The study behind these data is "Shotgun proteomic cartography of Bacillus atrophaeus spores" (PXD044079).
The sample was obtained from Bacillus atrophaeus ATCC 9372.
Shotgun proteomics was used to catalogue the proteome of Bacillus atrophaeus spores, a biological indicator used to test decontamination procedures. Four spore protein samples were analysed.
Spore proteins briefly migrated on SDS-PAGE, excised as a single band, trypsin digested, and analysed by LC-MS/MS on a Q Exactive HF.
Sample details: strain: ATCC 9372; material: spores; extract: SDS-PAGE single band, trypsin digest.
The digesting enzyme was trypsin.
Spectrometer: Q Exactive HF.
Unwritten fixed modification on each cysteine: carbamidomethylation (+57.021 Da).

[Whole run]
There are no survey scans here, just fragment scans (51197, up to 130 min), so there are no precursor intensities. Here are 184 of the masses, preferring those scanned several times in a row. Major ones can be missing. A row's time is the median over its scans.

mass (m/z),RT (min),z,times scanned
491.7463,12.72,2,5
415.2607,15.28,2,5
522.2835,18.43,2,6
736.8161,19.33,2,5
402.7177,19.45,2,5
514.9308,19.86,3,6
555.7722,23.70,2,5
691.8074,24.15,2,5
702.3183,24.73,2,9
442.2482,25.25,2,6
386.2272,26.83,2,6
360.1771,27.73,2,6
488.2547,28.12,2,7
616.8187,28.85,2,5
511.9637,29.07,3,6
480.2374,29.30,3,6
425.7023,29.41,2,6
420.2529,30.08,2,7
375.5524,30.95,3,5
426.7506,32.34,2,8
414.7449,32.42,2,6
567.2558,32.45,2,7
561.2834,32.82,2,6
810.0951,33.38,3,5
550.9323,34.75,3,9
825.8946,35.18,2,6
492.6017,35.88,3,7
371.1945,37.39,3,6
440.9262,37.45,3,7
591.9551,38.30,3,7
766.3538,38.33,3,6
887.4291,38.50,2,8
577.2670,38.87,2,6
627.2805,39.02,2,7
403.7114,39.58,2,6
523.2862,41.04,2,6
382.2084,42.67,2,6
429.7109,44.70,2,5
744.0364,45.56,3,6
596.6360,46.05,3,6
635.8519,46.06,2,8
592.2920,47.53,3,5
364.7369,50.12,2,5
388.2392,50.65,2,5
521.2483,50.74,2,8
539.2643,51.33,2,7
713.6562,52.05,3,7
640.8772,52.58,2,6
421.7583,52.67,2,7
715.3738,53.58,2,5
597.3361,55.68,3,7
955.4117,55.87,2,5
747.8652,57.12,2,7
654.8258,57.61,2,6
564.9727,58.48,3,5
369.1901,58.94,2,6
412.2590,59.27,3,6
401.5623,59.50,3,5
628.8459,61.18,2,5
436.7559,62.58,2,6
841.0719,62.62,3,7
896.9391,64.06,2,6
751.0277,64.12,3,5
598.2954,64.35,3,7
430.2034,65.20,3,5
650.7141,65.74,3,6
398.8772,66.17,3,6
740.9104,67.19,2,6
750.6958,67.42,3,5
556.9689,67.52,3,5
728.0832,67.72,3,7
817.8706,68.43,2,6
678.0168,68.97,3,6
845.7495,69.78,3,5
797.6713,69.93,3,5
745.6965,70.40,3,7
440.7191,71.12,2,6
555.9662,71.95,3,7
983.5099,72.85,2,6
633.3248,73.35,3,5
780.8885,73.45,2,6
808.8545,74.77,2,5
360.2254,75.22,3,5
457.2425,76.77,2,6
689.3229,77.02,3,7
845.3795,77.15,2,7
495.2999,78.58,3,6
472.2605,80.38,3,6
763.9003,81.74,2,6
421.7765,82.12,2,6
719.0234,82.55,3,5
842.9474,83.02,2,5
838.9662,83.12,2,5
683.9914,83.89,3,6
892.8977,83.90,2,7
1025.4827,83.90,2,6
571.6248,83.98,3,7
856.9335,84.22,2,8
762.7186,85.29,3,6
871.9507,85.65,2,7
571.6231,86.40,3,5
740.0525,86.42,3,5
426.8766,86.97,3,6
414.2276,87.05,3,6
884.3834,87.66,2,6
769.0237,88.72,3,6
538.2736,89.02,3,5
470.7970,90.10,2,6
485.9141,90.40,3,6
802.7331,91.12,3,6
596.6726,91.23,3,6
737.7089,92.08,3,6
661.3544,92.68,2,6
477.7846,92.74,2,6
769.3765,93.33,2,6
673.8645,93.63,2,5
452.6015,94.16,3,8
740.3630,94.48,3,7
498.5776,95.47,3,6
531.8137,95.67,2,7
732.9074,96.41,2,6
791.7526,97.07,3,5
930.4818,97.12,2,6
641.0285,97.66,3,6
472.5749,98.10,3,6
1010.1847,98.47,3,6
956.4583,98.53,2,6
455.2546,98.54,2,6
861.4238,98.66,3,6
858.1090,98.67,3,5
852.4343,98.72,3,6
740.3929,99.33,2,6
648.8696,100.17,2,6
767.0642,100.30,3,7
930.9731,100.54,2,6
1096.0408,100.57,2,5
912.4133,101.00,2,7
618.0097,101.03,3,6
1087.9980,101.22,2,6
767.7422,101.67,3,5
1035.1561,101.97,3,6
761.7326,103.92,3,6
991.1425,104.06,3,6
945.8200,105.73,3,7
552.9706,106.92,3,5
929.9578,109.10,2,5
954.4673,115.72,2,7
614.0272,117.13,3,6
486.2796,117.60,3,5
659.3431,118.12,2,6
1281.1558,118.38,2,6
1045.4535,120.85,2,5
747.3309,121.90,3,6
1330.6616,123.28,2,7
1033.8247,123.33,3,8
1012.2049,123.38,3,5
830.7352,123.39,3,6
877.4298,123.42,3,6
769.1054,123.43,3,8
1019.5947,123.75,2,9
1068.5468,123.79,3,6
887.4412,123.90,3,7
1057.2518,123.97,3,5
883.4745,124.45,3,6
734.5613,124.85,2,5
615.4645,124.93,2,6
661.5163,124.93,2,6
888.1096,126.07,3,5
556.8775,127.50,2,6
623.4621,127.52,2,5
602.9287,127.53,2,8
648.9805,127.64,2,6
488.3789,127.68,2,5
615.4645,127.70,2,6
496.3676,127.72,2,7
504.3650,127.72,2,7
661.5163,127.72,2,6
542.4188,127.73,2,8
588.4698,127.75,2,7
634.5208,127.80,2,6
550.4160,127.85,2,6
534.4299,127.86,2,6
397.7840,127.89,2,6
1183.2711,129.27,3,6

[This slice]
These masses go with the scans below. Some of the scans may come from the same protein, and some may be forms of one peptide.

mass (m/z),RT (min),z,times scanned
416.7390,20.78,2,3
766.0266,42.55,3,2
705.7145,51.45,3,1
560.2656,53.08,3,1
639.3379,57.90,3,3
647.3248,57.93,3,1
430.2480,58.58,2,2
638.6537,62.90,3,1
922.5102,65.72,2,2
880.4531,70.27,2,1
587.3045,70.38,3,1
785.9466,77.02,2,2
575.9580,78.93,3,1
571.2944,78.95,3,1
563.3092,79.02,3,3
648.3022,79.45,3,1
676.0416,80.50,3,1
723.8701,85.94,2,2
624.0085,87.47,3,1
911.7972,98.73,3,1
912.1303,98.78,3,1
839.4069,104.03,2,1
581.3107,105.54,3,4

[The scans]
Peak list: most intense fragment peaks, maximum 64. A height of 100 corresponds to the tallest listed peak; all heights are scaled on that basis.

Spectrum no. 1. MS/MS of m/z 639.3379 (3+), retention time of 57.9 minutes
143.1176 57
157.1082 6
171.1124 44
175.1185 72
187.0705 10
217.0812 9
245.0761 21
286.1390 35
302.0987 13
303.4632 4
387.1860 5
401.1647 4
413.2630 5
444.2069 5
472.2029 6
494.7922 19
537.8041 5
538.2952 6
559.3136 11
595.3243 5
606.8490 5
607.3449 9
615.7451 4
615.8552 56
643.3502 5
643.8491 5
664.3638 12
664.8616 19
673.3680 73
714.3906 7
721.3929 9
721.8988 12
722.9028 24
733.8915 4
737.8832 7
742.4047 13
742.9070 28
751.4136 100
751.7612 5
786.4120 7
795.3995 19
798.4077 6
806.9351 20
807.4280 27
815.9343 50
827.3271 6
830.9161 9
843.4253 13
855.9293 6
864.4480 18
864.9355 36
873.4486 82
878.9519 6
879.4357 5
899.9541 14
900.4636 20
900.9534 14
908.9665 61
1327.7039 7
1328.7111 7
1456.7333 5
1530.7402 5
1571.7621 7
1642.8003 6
Labelled peaks:
| m/z | ion |
|---|---|
| 143.12 | a2 |
| 157.11 | y1-H2O |
| 171.11 | b2 |
| 175.12 | y1 |
| 187.07 | int(AD) |
| 217.08 | int(DE-CO) |
| 245.08 | int(DE) |
| 286.14 | b3 |
| 302.10 | int(DEG) |
| 401.16 | int(DEGV) |
| 413.26 | y7^2+ |
| 444.21 | a5 |
| 472.20 | b5 |
| 494.79 | y8^2+ |
| 559.31 | y9^2+ |
| 606.85 | y10-H2O^2+ |
| 607.34 | y10-NH3^2+ |
| 615.86 | y10^2+ |
| 664.36 | y11-H2O^2+ |
| 664.86 | y11-NH3^2+ |
| 673.37 | y11^2+ |
| 714.39 | y12-NH3^2+ |
| 722.90 | y12^2+ |
| 742.40 | y13-H2O^2+ |
| 742.91 | y13-NH3^2+ |
| 751.41 | y13^2+ |
| 806.94 | y14-H2O^2+ |
| 807.43 | y14-NH3^2+ |
| 815.93 | y14^2+ |
| 864.45 | y15-H2O^2+ |
| 864.94 | y15-NH3^2+ |
| 873.45 | y15^2+ |
| 899.95 | y16-H2O^2+ |
| 900.46 | y16-H2O^2+ isotope |
| 908.97 | y16^2+ |
| 1328.71 | y11-NH3 |
Ranked matches:
#1 VADEGVDLEYGARPLRR (very strong, 99%)

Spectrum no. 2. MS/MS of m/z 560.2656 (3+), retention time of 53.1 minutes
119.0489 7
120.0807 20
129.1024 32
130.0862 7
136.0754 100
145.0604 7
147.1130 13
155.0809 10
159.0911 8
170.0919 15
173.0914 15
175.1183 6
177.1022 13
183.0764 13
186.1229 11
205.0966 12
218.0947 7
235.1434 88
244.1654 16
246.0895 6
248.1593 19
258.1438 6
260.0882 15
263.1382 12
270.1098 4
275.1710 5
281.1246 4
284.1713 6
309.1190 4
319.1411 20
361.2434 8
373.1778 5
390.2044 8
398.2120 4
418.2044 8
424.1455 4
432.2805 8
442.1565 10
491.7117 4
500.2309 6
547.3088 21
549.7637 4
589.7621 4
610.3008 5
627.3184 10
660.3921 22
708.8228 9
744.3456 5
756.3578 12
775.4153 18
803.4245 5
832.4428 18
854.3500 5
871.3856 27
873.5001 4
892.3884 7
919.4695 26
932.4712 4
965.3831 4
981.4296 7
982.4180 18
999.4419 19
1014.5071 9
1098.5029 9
Labelled peaks:
| m/z | ion |
|---|---|
| 120.08 | imm(F) |
| 129.10 | y1-H2O |
| 130.09 | y1-NH3 |
| 136.08 | imm(Y) |
| 147.11 | y1 |
| 177.10 | int(GF-CO) |
| 205.10 | int(GF) |
| 235.14 | a2 |
| 263.14 | b2 |
| 284.17 | y2 |
| 319.14 | int(GFN) |
| 398.21 | y3 |
| 418.20 | int(VGFN) |
| 491.71 | y8-NH3^2+ |
| 500.23 | y8^2+ |
| 549.76 | y9^2+ |
| 610.30 | y5-NH3 |
| 627.32 | y5 |
| 708.82 | y12^2+ |
| 756.36 | y6 |
| 854.35 | y7-NH3 |
| 871.39 | y7 |
| 981.43 | y8-H2O |
| 982.42 | y8-NH3 |
| 999.44 | y8 |
| 1098.50 | y9 |
Ranked matches:
#1 YVGFNVQDETQNHK (very strong, 99%)
Looks chimeric with: EASGDLDAITK/2 at m/z 560.28, with y2 248.16, y3 361.24, y4 432.28, y5 547.31, y6 660.39, y7 775.42, y8 832.44, y9 919.47

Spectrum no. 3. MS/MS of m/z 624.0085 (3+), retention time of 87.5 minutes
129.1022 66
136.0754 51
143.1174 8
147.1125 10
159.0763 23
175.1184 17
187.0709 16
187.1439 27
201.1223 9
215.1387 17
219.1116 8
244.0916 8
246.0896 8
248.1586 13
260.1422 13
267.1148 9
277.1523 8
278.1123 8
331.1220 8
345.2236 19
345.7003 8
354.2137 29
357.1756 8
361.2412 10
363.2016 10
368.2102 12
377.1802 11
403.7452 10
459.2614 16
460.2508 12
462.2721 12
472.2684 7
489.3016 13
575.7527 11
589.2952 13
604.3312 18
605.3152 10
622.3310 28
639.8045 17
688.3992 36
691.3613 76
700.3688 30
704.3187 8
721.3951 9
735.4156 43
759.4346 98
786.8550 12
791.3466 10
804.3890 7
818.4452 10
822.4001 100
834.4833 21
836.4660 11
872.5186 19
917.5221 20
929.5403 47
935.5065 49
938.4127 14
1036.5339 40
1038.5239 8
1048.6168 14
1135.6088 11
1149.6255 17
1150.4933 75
Labelled peaks:
| m/z | ion |
|---|---|
| 129.10 | y1-H2O |
| 147.11 | y1 |
| 248.16 | y2 |
| 331.12 | int(SDQ) |
| 357.18 | int(LNE) |
| 361.24 | y3 |
| 368.21 | b6^2+ |
| 459.26 | b8-H2O^2+ |
| 489.30 | y4 |
| 604.33 | y5 |
| 622.33 | b5 |
| 691.36 | y6 |
| 735.42 | b6 |
| 804.39 | y7-H2O |
| 822.40 | y7 |
| 834.48 | b7 |
| 917.52 | b8-H2O |
| 935.51 | precursor^2+ |
| 1036.53 | y9 |
| 1048.62 | b9 |
| 1135.61 | y10 |
Ranked matches:
#1 KHLNEIVTLMSDQLTK (very strong, 99%)

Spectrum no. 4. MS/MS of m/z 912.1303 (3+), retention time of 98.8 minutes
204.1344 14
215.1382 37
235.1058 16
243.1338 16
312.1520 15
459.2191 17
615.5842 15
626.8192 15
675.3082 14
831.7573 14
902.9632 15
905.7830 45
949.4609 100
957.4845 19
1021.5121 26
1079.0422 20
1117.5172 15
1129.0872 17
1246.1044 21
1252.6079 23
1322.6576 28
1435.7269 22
Labelled peaks:
| m/z | ion |
|---|---|
| 204.13 | y2 |
| 215.14 | a2 |
| 235.11 | int(SF) |
| 243.13 | b2 |
| 312.15 | b3-H2O |
| 459.22 | b4-H2O |
| 905.78 | precursor-NH3^3+ |
| 949.46 | y9 |
| 957.48 | y18^2+ |
| 1021.51 | y19^2+ |
| 1079.04 | y20^2+ |
| 1322.66 | y13 |
| 1435.73 | y14 |
Ranked matches:
#1 EISFVDKSYEVLASSKPYGEEVAGK isolated at M+2 (strong, 90%)

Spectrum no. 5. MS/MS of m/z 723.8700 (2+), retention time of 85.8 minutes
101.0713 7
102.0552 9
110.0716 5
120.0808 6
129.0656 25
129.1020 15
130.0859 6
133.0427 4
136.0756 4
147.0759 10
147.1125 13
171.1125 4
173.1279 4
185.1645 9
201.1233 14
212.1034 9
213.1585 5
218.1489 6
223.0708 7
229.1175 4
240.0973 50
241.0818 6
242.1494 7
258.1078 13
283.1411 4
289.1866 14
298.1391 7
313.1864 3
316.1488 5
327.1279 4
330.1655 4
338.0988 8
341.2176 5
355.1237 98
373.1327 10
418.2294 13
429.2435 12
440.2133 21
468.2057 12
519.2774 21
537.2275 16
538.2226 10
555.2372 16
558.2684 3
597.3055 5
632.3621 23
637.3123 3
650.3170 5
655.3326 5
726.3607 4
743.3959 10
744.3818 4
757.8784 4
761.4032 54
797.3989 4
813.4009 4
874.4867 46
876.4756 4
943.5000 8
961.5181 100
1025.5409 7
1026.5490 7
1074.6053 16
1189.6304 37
Labelled peaks:
| m/z | ion |
|---|---|
| 101.07 | imm(Q) |
| 102.06 | a1 |
| 129.10 | y1-H2O |
| 130.09 | y1-NH3 |
| 147.11 | y1 |
| 201.12 | y2-NH3 |
| 218.15 | y2 |
| 229.12 | int(DL) |
| 240.10 | b2-H2O |
| 241.08 | b2-NH3 |
| 258.11 | b2 |
| 289.19 | y3 |
| 298.14 | int(DLS-H2O) |
| 316.15 | int(DLS) |
| 330.17 | int(SIE) |
| 355.12 | b3-H2O |
| 373.13 | b3 |
| 418.23 | y4 |
| 468.21 | b4-H2O |
| 519.28 | y5 |
| 555.24 | b5-H2O |
| 632.36 | y6 |
| 743.40 | y7-H2O |
| 744.38 | y7-NH3 |
| 761.40 | y7 |
| 874.49 | y8 |
| 943.50 | y9-H2O |
| 961.52 | y9 |
| 1074.61 | y10 |
| 1189.63 | y11 |
Ranked matches:
#1 EQDLSIELTEAAK (very strong, 99%)

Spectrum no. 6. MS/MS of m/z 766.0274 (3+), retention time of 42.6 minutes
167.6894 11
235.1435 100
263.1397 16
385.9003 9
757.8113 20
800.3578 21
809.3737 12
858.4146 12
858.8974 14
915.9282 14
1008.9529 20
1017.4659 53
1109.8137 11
Compared with scan 2, the neutral mass is about 617.29 Da heavier. Recurring here: that scan's b2. Shifted by that mass, divided by the ion's charge: that scan's y9^2+ to 858.41 (y14^2+ here), y12^2+ to 1017.47 (y17^2+ here).
Labelled peaks:
| m/z | ion |
|---|---|
| 235.14 | a2 |
| 263.14 | b2 |
| 800.36 | y13-NH3^2+ |
| 858.41 | y14^2+ |
| 1008.95 | b17-H2O^2+ |
| 1017.47 | y17^2+ |
Ranked matches:
#1 YVGFNVQDETQNHKDMKDK (weak, 60%)
#2 anything else (weak, 40%)

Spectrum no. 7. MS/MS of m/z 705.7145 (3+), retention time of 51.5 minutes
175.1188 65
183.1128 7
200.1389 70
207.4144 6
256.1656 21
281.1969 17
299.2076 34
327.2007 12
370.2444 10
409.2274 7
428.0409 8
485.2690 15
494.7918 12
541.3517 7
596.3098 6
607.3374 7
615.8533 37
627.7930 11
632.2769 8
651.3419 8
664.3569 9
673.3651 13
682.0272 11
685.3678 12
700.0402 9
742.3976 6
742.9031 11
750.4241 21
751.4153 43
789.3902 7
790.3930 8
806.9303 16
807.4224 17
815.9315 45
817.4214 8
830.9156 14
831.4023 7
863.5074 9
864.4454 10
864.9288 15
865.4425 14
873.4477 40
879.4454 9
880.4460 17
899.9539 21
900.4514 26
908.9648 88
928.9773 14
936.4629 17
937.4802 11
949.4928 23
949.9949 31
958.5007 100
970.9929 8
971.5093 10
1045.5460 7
Compared with scan 1, this peptide measures about 199.13 Da heavier. Recurring here: that scan's y1, y8^2+, y10^2+, y11^2+, y13^2+, y14^2+, y15^2+ and y16^2+. Moved by the same mass: scan 1's b2 to 370.24 (b4 here), b3 to 485.27 (b5 here).
Labelled peaks:
| m/z | ion |
|---|---|
| 175.12 | y1 |
| 183.11 | b2-NH3 |
| 200.14 | b2 |
| 281.20 | b3-H2O |
| 299.21 | b3 |
| 370.24 | b4 |
| 485.27 | b5 |
| 494.79 | y8^2+ |
| 541.35 | y4 |
| 596.31 | b6-H2O |
| 607.34 | y10-NH3^2+ |
| 615.85 | y10^2+ |
| 664.36 | y11-H2O^2+ |
| 673.37 | y11^2+ |
| 700.04 | precursor-NH3^3+ |
| 742.40 | y13-H2O^2+ |
| 742.90 | y13-NH3^2+ |
| 751.42 | y13^2+ |
| 806.93 | y14-H2O^2+ |
| 807.42 | y14-NH3^2+ |
| 815.93 | y14^2+ |
| 864.45 | y15-H2O^2+ |
| 864.93 | y15-NH3^2+ |
| 873.45 | y15^2+ |
| 899.95 | y16-H2O^2+ |
| 900.45 | y16-NH3^2+ |
| 908.96 | y16^2+ |
| 949.49 | y17-H2O^2+ |
| 949.99 | y17-NH3^2+ |
| 958.50 | y17^2+ |
Ranked matches:
#1 AKVADEGVDLEYGARPLRR (very strong, 99%)

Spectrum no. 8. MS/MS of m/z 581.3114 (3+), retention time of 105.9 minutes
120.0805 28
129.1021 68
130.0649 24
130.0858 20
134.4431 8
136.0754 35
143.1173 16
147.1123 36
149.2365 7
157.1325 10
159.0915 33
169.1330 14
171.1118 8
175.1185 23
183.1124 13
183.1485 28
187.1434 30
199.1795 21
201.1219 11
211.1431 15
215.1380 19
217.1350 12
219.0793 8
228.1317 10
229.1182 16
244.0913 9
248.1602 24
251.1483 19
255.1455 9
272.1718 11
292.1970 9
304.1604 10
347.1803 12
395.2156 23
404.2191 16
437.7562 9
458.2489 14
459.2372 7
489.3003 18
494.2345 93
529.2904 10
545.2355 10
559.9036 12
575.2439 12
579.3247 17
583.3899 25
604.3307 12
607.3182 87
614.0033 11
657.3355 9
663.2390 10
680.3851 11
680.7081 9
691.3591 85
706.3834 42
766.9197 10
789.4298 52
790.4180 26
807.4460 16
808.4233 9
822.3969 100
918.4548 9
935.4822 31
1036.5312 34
Compared with scan 3, the neutral mass is about 128.09 Da lighter. The peaks in common include that scan's y1, y2, y4, y5, y6, y7 and y9. Moved by the same mass, divided by the ion's charge: scan 3's b5 to 494.23 (b4 here), b6 to 607.32 (b5 here), b6^2+ to 304.16 (b5^2+ here), b7 to 706.38 (b6 here).
Labelled peaks:
| m/z | ion |
|---|---|
| 129.10 | y1-H2O |
| 130.09 | y1-NH3 |
| 147.11 | y1 |
| 183.11 | int(VT-H2O) |
| 187.14 | int(TL-CO) |
| 201.12 | int(VT) |
| 215.14 | int(TL) |
| 219.08 | int(MS) |
| 228.13 | int(LN) |
| 244.09 | int(NE) |
| 248.16 | y2 |
| 251.15 | b2 |
| 304.16 | b5^2+ |
| 347.18 | b3-H2O |
| 395.22 | b7-H2O^2+ |
| 404.22 | b7^2+ |
| 459.24 | y8-H2O^2+ |
| 489.30 | y4 |
| 494.23 | b4 |
| 579.32 | a5 |
| 604.33 | y5 |
| 607.32 | b5 |
| 691.36 | y6 |
| 706.38 | b6 |
| 789.43 | b7-H2O |
| 822.40 | y7 |
| 918.45 | y8-NH3 |
| 935.48 | y8 |
| 1036.53 | y9 |
Ranked matches:
#1 HLNEIVTLMSDQLTK (very strong, 99%)

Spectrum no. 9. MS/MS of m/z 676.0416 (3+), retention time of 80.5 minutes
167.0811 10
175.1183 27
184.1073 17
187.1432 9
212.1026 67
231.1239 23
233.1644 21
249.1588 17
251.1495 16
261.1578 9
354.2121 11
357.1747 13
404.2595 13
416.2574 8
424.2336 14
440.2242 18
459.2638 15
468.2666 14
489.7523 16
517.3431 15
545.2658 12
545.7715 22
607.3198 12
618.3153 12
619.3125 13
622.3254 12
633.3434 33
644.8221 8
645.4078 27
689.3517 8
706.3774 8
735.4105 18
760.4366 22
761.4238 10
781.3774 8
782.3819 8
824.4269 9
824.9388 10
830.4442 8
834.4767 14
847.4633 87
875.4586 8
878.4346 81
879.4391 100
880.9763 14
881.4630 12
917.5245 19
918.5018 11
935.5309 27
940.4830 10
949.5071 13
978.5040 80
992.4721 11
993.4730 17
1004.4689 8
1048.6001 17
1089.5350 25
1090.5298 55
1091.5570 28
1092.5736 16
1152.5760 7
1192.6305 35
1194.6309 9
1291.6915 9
Relative to scan 3, this peptide measures about 156.10 Da heavier. Recurring here: scan 3's b5, b6, b7 and b9. Moved by the same mass: scan 3's y2 to 404.26 (y3 here), y3 to 517.34 (y4 here), y4 to 645.41 (y5 here), y5 to 760.44 (y6 here), y6 to 847.46 (y7 here).
Labelled peaks:
| m/z | ion |
|---|---|
| 175.12 | y1 |
| 251.15 | int(HL) |
| 357.17 | int(LNE) |
| 404.26 | y3 |
| 424.23 | y7^2+ |
| 459.26 | b8-H2O^2+ |
| 468.27 | b8^2+ |
| 489.75 | y8^2+ |
| 517.34 | y4 |
| 622.33 | b5 |
| 633.34 | y16^3+ |
| 645.41 | y5 |
| 735.41 | b6 |
| 760.44 | y6 |
| 824.43 | y14^2+ |
| 830.44 | y7-NH3 |
| 834.48 | b7 |
| 847.46 | y7 |
| 880.98 | y15^2+ |
| 917.52 | b8-H2O |
| 918.50 | b8-NH3 |
| 935.53 | b8 |
| 949.51 | y16^2+ |
| 978.50 | y8 |
| 1048.60 | b9 |
| 1192.63 | y10 |
| 1291.69 | y11 |
Ranked matches:
#1 KHLNEIVTLMSDQLTKR (very strong, 99%)

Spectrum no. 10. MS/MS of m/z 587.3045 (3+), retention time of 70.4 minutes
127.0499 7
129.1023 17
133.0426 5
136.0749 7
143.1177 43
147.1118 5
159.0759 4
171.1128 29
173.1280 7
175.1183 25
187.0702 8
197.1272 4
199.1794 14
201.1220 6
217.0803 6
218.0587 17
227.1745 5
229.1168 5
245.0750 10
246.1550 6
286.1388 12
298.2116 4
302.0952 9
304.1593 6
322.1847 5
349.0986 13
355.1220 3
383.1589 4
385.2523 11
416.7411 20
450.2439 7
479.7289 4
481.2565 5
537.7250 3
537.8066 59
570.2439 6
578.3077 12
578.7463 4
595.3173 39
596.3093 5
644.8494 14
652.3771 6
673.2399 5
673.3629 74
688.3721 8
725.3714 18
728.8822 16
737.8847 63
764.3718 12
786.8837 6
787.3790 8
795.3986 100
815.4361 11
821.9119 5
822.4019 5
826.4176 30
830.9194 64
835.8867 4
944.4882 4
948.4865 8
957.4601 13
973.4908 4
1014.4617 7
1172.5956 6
Against scan 1, this peptide measures about 156.10 Da lighter. Shared peaks include scan 1's b2, b3 and y1. Shifted by that mass, divided by the ion's charge: that scan's y8^2+ to 416.74 (y7^2+ here), y9^2+ to 481.26 (y8^2+ here), y10^2+ to 537.81 (y9^2+ here), y11^2+ to 595.32 (y10^2+ here), y12^2+ to 644.85 (y11^2+ here).
Labelled peaks:
| m/z | ion |
|---|---|
| 136.07 | imm(Y) |
| 143.12 | a2 |
| 159.08 | int(AD-CO) |
| 171.11 | b2 |
| 175.12 | y1 |
| 187.07 | int(AD) |
| 201.12 | int(DL-CO) |
| 217.08 | int(DE-CO) |
| 229.12 | int(DL) |
| 245.08 | int(DE) |
| 286.14 | b3 |
| 302.10 | int(DEG) |
| 385.25 | y3 |
| 416.74 | y7^2+ |
| 481.26 | y8^2+ |
| 537.81 | y9^2+ |
| 595.32 | y10^2+ |
| 644.85 | y11^2+ |
| 652.38 | y6-NH3 |
| 673.36 | y12^2+ |
| 728.88 | y13-H2O^2+ |
| 737.88 | y13^2+ |
| 786.88 | y14-NH3^2+ |
| 787.38 | y14-NH3^2+ isotope |
| 795.40 | y14^2+ |
| 821.91 | y15-H2O^2+ |
| 822.40 | y15-NH3^2+ |
| 830.92 | y15^2+ |
| 944.49 | y8-NH3 |
| 1172.60 | y10-NH3 |
Ranked matches:
#1 VADEGVDLEYGARPLR (very strong, 99%)

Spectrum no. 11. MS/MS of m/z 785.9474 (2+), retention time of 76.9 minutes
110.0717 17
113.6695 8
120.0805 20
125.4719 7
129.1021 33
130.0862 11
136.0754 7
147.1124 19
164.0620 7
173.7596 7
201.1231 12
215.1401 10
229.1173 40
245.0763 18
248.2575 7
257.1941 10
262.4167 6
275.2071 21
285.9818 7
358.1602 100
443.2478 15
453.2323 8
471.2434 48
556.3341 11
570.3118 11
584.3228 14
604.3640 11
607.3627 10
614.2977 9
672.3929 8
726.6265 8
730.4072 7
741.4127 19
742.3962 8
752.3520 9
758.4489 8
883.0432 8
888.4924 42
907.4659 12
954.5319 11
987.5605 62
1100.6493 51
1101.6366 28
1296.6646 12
Labelled peaks:
| m/z | ion |
|---|---|
| 110.07 | imm(H) |
| 120.08 | imm(F) |
| 129.10 | y1-H2O |
| 130.09 | y1-NH3 |
| 147.11 | y1 |
| 201.12 | a2 |
| 229.12 | b2 |
| 245.08 | int(DE) |
| 257.19 | y2-H2O |
| 275.21 | y2 |
| 358.16 | b3 |
| 443.25 | a4 |
| 453.23 | b4-H2O |
| 471.24 | b4 |
| 556.33 | a5 |
| 584.32 | b5 |
| 604.36 | y5 |
| 607.36 | y10^2+ |
| 888.49 | y7 |
| 987.56 | y8 |
| 1100.65 | y9 |
Ranked matches:
#1 IDEIIVFHSLEKK (very strong, 99%)

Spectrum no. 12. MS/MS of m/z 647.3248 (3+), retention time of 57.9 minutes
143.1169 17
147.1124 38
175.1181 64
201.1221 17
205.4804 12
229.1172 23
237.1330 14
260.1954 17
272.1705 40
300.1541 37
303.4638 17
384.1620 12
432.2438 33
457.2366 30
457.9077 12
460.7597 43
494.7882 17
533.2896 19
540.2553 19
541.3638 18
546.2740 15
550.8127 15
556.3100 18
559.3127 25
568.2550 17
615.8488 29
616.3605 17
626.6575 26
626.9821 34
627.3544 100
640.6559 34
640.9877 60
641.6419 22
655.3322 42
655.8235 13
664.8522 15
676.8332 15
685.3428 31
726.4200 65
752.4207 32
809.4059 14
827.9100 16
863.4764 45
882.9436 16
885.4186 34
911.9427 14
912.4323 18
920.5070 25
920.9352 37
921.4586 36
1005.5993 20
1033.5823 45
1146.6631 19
Against scan 1, this peptide measures about 23.96 Da heavier. Recurring here: that scan's y1, y8^2+, y9^2+ and y10^2+. Shifted by that mass, divided by the ion's charge: scan 1's y11^2+ to 685.34, y14^2+ to 827.91, y15^2+ to 885.42, y16^2+ to 920.94.
Labelled peaks:
| m/z | ion |
|---|---|
| 143.12 | a2 |
| 175.12 | y1 |
| 494.79 | y8^2+ |
| 541.36 | y4 |
| 559.31 | y9^2+ |
| 615.85 | y10^2+ |
| 641.64 | precursor-NH3^3+ |
| 676.83 | y11-NH3^2+ |
| 685.34 | y11^2+ |
| 827.91 | y14^2+ |
| 885.42 | y15^2+ |
| 911.94 | y16-H2O^2+ |
| 912.43 | y16-NH3^2+ |
| 920.94 | y16^2+ |
Ranked matches:
#1 VADEGVDLEYGARPLRR, carrying an aluminium ion in place of three protons (+23.958 Da) at an undetermined site (strong, 90%)

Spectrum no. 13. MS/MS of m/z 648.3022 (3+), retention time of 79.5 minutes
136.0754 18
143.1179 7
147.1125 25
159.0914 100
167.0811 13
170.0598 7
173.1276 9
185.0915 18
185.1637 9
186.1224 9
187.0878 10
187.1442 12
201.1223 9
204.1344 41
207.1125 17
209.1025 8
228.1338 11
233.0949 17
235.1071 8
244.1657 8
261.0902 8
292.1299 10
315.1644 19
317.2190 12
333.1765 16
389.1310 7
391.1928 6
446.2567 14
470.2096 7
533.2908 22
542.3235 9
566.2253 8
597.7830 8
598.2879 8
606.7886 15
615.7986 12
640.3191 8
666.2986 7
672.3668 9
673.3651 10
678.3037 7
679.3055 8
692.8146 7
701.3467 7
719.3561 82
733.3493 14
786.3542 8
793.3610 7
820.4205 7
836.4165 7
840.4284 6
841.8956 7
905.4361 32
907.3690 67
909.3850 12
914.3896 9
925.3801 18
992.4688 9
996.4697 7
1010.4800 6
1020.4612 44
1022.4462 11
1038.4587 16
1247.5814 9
Labelled peaks:
| m/z | ion |
|---|---|
| 147.11 | y1 |
| 159.09 | imm(W) |
| 173.13 | int(SI-CO) |
| 186.12 | y2-H2O |
| 201.12 | int(SI) |
| 204.13 | y2 |
| 209.10 | int(AH) |
| 228.13 | int(VQ) |
| 233.09 | a2 |
| 261.09 | b2 |
| 315.16 | y3-H2O |
| 333.18 | y3 |
| 446.26 | y4 |
| 470.21 | b4-H2O |
| 533.29 | y5 |
| 678.30 | b6-H2O |
| 692.81 | y13^2+ |
| 701.35 | y7-H2O |
| 719.36 | y7 |
| 841.90 | y16^2+ |
| 905.44 | y8 |
| 907.37 | b9-H2O |
| 925.38 | b9 |
| 1020.46 | b10-H2O |
| 1038.46 | b10 |
| 1247.58 | y12 |
Ranked matches:
#1 EMVQAHGGDIWADSIEGK (very strong, 99%)

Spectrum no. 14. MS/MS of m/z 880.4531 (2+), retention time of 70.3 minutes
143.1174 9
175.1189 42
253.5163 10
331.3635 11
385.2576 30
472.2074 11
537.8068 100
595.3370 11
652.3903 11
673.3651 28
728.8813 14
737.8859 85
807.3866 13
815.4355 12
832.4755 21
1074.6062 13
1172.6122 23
Same neutral mass as scan 10, in a different charge state and at about the same time. Shared peaks include scan 10's y1, y3, y9^2+, y12^2+ and y13^2+.
Labelled peaks:
| m/z | ion |
|---|---|
| 143.12 | a2 |
| 175.12 | y1 |
| 385.26 | y3 |
| 472.21 | b5 |
| 537.81 | y9^2+ |
| 652.39 | y6-NH3 |
| 673.37 | y12^2+ |
| 728.88 | y13-H2O^2+ |
| 737.89 | y13^2+ |
| 832.48 | y7 |
| 1074.61 | y9 |
| 1172.61 | y10-NH3 |
Ranked matches:
#1 VADEGVDLEYGARPLR (strong, 90%)

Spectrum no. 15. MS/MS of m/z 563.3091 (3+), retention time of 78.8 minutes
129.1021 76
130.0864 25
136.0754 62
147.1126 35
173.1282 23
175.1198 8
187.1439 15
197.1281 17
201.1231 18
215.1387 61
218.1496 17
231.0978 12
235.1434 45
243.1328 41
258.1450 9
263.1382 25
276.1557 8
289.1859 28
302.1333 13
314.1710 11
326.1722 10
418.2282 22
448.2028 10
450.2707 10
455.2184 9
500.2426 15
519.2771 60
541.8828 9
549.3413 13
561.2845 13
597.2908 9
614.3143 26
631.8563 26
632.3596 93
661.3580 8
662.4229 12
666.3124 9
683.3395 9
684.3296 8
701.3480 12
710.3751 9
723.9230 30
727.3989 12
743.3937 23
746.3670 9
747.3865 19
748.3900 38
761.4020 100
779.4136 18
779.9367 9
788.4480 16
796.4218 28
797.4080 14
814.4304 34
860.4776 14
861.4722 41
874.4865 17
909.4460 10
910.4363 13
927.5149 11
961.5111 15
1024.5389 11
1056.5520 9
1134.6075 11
Compared with scan 5, this peptide measures about 241.18 Da heavier. The peaks in common include scan 5's y2, y3, y4, y5, y6, y7, y8 and y9. Moved by the same mass: that scan's b3 to 614.31 (b5 here).
Labelled peaks:
| m/z | ion |
|---|---|
| 129.10 | y1-H2O |
| 130.09 | y1-NH3 |
| 147.11 | y1 |
| 187.14 | int(LT-CO) |
| 197.13 | int(LT-H2O) |
| 201.12 | y2-NH3 |
| 215.14 | int(LT) |
| 218.15 | y2 |
| 231.10 | int(TE) |
| 243.13 | int(IE) |
| 258.15 | int(KE) |
| 289.19 | y3 |
| 302.13 | int(TEA) |
| 418.23 | y4 |
| 519.28 | y5 |
| 597.29 | b5-NH3 |
| 614.31 | b5 |
| 632.36 | y6 |
| 710.38 | b6-NH3 |
| 727.40 | b6 |
| 743.39 | y7-H2O |
| 761.40 | y7 |
| 796.42 | b7-H2O |
| 797.41 | b7-NH3 |
| 814.43 | b7 |
| 874.49 | y8 |
| 927.51 | b8 |
| 961.51 | y9 |
| 1056.55 | b9 |
Ranked matches:
#1 LKEQDLSIELTEAAK (very strong, 98%)

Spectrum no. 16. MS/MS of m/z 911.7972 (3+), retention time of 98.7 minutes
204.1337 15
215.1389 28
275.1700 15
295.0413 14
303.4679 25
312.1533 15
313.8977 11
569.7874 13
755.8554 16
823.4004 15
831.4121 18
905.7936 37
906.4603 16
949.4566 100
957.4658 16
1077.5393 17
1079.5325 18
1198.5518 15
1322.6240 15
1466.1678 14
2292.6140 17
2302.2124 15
Labelled peaks:
| m/z | ion |
|---|---|
| 204.13 | y2 |
| 215.14 | a2 |
| 275.17 | y3 |
| 312.15 | b3-H2O |
| 905.79 | precursor-NH3^3+ |
| 906.46 | b8 |
| 949.46 | y9 |
| 957.47 | y18^2+ |
| 1077.54 | y10 |
| 1198.55 | b10 |
| 1322.62 | y13 |
Ranked matches:
#1 EISFVDKSYEVLASSKPYGEEVAGK isolated at M+1 (strong, 90%)

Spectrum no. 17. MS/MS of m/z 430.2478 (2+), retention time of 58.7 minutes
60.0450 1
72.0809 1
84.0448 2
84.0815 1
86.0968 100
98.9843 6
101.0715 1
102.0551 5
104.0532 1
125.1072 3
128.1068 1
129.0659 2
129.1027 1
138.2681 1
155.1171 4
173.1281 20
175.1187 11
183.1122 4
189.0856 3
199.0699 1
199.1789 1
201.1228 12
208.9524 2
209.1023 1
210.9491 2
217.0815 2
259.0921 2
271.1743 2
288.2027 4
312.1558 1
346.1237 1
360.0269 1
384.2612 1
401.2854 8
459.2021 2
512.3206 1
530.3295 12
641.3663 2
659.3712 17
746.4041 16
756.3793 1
Labelled peaks:
| m/z | ion |
|---|---|
| 60.05 | imm(S) |
| 84.04 | imm(E-H2O) |
| 86.10 | imm(L/I) |
| 102.06 | imm(E) |
| 173.13 | a2 |
| 175.12 | y1 |
| 183.11 | b2-H2O |
| 189.09 | int(SE-CO) |
| 199.07 | int(SE-H2O) |
| 201.12 | b2 |
| 217.08 | int(SE) |
| 259.09 | int(EE) |
| 271.17 | y2-NH3 |
| 288.20 | y2 |
| 312.16 | b3-H2O |
| 346.12 | int(SEE) |
| 384.26 | y3-NH3 |
| 401.29 | y3 |
| 512.32 | y4-H2O |
| 530.33 | y4 |
| 641.37 | y5-H2O |
| 659.37 | y5 |
| 746.40 | y6 |
Ranked matches:
#1 LSEELLR (very strong, 99%)

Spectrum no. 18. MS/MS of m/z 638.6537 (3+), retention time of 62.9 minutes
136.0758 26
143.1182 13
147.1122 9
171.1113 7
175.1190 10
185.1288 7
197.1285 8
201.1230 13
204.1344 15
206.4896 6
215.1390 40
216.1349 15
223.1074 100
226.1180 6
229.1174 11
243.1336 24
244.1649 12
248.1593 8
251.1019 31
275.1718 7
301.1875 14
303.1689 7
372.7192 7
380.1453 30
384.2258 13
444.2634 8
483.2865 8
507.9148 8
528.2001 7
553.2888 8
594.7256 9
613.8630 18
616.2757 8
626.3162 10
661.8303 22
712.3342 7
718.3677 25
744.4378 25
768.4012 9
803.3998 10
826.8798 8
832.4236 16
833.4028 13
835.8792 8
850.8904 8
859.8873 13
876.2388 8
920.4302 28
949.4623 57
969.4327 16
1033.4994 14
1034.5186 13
Labelled peaks:
| m/z | ion |
|---|---|
| 136.08 | imm(Y) |
| 143.12 | int(VA-CO) |
| 147.11 | y1 |
| 171.11 | int(VA) |
| 185.13 | int(LA) |
| 201.12 | int(EV-CO) |
| 204.13 | y2 |
| 216.13 | int(SK) |
| 223.11 | a2 |
| 229.12 | int(EV) |
| 251.10 | b2 |
| 275.17 | y3 |
| 380.15 | b3 |
| 626.32 | y12^2+ |
| 661.83 | y13^2+ |
| 718.37 | y14^2+ |
| 832.42 | y16^2+ |
| 949.46 | y9 |
Ranked matches:
#1 SYEVLASSKPYGEEVAGK (very strong, 99%)

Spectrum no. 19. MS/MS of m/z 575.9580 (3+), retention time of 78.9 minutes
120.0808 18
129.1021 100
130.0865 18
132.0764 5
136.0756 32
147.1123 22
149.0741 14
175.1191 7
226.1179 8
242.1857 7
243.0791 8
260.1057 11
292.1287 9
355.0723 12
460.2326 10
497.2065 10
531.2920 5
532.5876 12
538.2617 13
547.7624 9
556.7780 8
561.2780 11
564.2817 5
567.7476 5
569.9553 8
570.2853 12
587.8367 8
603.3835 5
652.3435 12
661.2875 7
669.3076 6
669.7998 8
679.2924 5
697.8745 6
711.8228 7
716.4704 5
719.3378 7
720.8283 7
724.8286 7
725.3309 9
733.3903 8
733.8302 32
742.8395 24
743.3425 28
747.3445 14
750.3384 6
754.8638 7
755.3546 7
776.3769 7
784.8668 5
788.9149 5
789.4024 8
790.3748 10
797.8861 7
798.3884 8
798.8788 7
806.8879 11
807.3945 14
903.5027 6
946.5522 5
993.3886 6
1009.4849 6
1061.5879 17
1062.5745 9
Labelled peaks:
| m/z | ion |
|---|---|
| 129.10 | y1-H2O |
| 130.09 | y1-NH3 |
| 147.11 | y1 |
| 242.19 | b2 |
| 538.26 | y14^3+ |
| 556.78 | y10^2+ |
| 569.96 | precursor-H2O^3+ |
| 570.29 | precursor-NH3^3+ |
| 669.31 | y12-H2O^2+ |
| 669.80 | y12-NH3^2+ |
| 719.34 | b12^2+ |
| 733.83 | y13-H2O^2+ |
| 742.84 | y13^2+ |
| 743.34 | y13^2+ isotope |
| 754.86 | b13^2+ |
| 790.37 | b14^2+ |
| 797.89 | y14-H2O^2+ |
| 798.39 | y14-H2O^2+ isotope |
| 806.89 | y14^2+ |
| 807.39 | y14^2+ isotope |
Ranked matches:
#1 LKEQDLSIELTEAAK with a calcium ion in place of two protons (+37.947 Da) (unlocalised) (strong, 90%)

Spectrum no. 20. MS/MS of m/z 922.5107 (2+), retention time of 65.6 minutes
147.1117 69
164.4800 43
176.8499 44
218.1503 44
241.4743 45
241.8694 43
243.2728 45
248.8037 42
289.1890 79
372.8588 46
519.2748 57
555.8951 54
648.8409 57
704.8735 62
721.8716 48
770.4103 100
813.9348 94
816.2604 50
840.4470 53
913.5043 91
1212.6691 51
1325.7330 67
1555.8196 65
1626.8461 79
Relative to scan 15, the neutral mass is about 156.10 Da heavier. The peaks in common include that scan's y1, y2, y3 and y5. Shifted by that mass: scan 15's b5 to 770.41 (b6 here).
Labelled peaks:
| m/z | ion |
|---|---|
| 147.11 | y1 |
| 218.15 | y2 |
| 289.19 | y3 |
| 519.27 | y5 |
| 770.41 | b6 |
| 813.93 | b14^2+ |
| 840.45 | b15-H2O^2+ |
| 913.50 | precursor-H2O^2+ |
| 1325.73 | b11 |
| 1555.82 | b13 |
| 1626.85 | b14 |
Ranked matches:
#1 RLKEQDLSIELTEAAK (strong, 90%)

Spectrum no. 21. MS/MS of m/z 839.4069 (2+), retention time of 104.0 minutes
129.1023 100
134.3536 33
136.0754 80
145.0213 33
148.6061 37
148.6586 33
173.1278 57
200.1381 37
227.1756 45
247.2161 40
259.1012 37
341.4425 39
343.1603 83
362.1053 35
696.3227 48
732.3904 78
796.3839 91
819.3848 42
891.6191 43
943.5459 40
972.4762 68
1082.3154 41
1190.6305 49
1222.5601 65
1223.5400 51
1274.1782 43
Labelled peaks:
| m/z | ion |
|---|---|
| 129.10 | y1-H2O |
| 136.08 | imm(Y) |
| 343.16 | b3 |
| 696.32 | y5 |
| 972.48 | y7 |
| 1222.56 | y9 |
Ranked matches:
#1 IDNLSYYIEQEYK (strong, 90%)

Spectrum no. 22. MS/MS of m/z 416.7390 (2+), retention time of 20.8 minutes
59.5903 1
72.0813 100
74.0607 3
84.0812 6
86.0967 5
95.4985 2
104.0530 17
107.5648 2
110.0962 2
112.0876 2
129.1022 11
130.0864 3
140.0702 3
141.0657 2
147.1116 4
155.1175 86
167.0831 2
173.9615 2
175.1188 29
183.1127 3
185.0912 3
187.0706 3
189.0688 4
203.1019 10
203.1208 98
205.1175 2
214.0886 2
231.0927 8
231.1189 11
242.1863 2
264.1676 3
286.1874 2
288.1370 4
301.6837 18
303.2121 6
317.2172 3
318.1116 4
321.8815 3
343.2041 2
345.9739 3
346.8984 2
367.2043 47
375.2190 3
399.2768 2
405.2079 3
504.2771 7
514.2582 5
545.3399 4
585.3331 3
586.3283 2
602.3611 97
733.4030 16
Labelled peaks:
| m/z | ion |
|---|---|
| 72.08 | imm(V) |
| 84.08 | imm(K-NH3) |
| 86.10 | imm(L/I) |
| 104.05 | imm(M) |
| 112.09 | imm(R-NH3) |
| 175.12 | y1 |
| 187.07 | int(GE) |
| 189.07 | int(MG) |
| 203.12 | a2 |
| 231.12 | b2 |
| 242.19 | int(LK) |
| 264.17 | y4-H2O^2+ |
| 286.19 | y2-NH3 |
| 288.14 | b3 |
| 301.68 | y5^2+ |
| 303.21 | y2 |
| 318.11 | int(MGE) |
| 367.20 | y6^2+ |
| 545.34 | y4 |
| 585.33 | y5-NH3 |
| 602.36 | y5 |
| 733.40 | y6 |
Ranked matches:
#1 VMGELKR (very strong, 99%)

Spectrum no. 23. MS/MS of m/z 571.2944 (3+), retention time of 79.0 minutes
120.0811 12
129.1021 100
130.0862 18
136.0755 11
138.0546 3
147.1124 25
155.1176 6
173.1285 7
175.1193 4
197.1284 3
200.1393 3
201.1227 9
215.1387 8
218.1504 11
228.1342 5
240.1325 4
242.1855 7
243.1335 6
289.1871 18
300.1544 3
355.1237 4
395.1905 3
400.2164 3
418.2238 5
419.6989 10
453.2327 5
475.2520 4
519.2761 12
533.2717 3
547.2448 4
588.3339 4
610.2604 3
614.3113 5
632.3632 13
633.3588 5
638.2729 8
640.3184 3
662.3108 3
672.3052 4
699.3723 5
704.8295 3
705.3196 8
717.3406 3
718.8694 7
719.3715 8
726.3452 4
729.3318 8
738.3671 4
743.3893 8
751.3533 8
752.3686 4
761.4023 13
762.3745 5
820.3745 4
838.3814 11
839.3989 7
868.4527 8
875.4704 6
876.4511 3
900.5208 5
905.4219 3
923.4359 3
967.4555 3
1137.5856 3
Compared with scan 15, the neutral mass is about 23.96 Da heavier. The peaks in common include that scan's y1, y2, y3, y4, y5, y6 and y7. Shifted by that mass: scan 15's b5 to 638.27, b6 to 751.35, b7 to 838.38.
Labelled peaks:
| m/z | ion |
|---|---|
| 129.10 | y1-H2O |
| 130.09 | y1-NH3 |
| 147.11 | y1 |
| 200.14 | y2-H2O |
| 201.12 | y2-NH3 |
| 218.15 | y2 |
| 242.19 | b2 |
| 289.19 | y3 |
| 395.19 | b3 |
| 400.22 | y4-H2O |
| 418.22 | y4 |
| 419.70 | b7^2+ |
| 519.28 | y5 |
| 632.36 | y6 |
| 638.27 | b5 |
| 743.39 | y7-H2O |
| 751.35 | b6 |
| 761.40 | y7 |
| 820.37 | b7-H2O |
| 838.38 | b7 |
Ranked matches:
#1 LKEQDLSIELTEAAK plus an aluminium ion in place of three protons (+23.958 Da), site not determined (strong, 90%)

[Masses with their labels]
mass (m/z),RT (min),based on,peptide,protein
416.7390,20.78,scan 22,VMGELKR,ClpC (A0ABN3ZFB9)
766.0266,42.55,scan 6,YVGFNVQDETQNHKDMKDK (uncertain),"ClpC (A0ABN3ZFB9), if the peptide is right"
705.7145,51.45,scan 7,AKVADEGVDLEYGARPLRR,ClpC (A0ABN3ZFB9)
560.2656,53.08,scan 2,YVGFNVQDETQNHK,ClpC (A0ABN3ZFB9)
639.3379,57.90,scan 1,VADEGVDLEYGARPLRR,ClpC (A0ABN3ZFB9)
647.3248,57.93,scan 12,VADEGVDLEYGARPLRR + an aluminium ion in place of three protons (+23.958 Da) (site open),ClpC (A0ABN3ZFB9)
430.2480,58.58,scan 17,LSEELLR,ClpC (A0ABN3ZFB9)
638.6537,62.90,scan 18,SYEVLASSKPYGEEVAGK,histidine kinase (A0ABN3ZF03)
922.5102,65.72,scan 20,RLKEQDLSIELTEAAK,ClpC (A0ABN3ZFB9)
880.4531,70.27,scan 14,VADEGVDLEYGARPLR,ClpC (A0ABN3ZFB9)
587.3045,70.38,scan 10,VADEGVDLEYGARPLR,ClpC (A0ABN3ZFB9)
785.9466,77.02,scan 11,IDEIIVFHSLEKK,ClpC (A0ABN3ZFB9)
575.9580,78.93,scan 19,LKEQDLSIELTEAAK with a calcium ion in place of two protons (+37.947 Da) (unlocalised),ClpC (A0ABN3ZFB9)
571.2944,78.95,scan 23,"LKEQDLSIELTEAAK, carrying an aluminium ion in place of three protons (+23.958 Da) at an undetermined site",ClpC (A0ABN3ZFB9)
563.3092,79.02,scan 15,LKEQDLSIELTEAAK,ClpC (A0ABN3ZFB9)
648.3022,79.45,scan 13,EMVQAHGGDIWADSIEGK,histidine kinase (A0ABN3ZF03)
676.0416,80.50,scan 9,KHLNEIVTLMSDQLTKR,ClpC (A0ABN3ZFB9)
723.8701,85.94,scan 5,EQDLSIELTEAAK,ClpC (A0ABN3ZFB9)
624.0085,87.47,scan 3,KHLNEIVTLMSDQLTK,ClpC (A0ABN3ZFB9)
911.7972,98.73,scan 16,EISFVDKSYEVLASSKPYGEEVAGK isolated at M+1,histidine kinase (A0ABN3ZF03)
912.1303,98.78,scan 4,EISFVDKSYEVLASSKPYGEEVAGK isolated at M+2,histidine kinase (A0ABN3ZF03)
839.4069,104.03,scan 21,IDNLSYYIEQEYK,histidine kinase (A0ABN3ZF03)
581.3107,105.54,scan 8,HLNEIVTLMSDQLTK,ClpC (A0ABN3ZFB9)

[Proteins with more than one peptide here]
- Scans 1, 2, 3, 5, 7, 8, 9, 10, 11, 12, 14, 15, 17, 19, 20, 22 and 23: 13 peptides of ClpC (BATR1942_19040, A0ABN3ZFB9). These scans cover residues 670-683, 689-695, 705-767 and 777-783 of its 812 residues. Scan 6 may belong here too.
- Scans 4, 13, 16, 18 and 21: 4 peptides of histidine kinase (BATR1942_18290, A0ABN3ZF03). These scans cover residues 53-65, 92-116 and 573-590 of its 611 residues.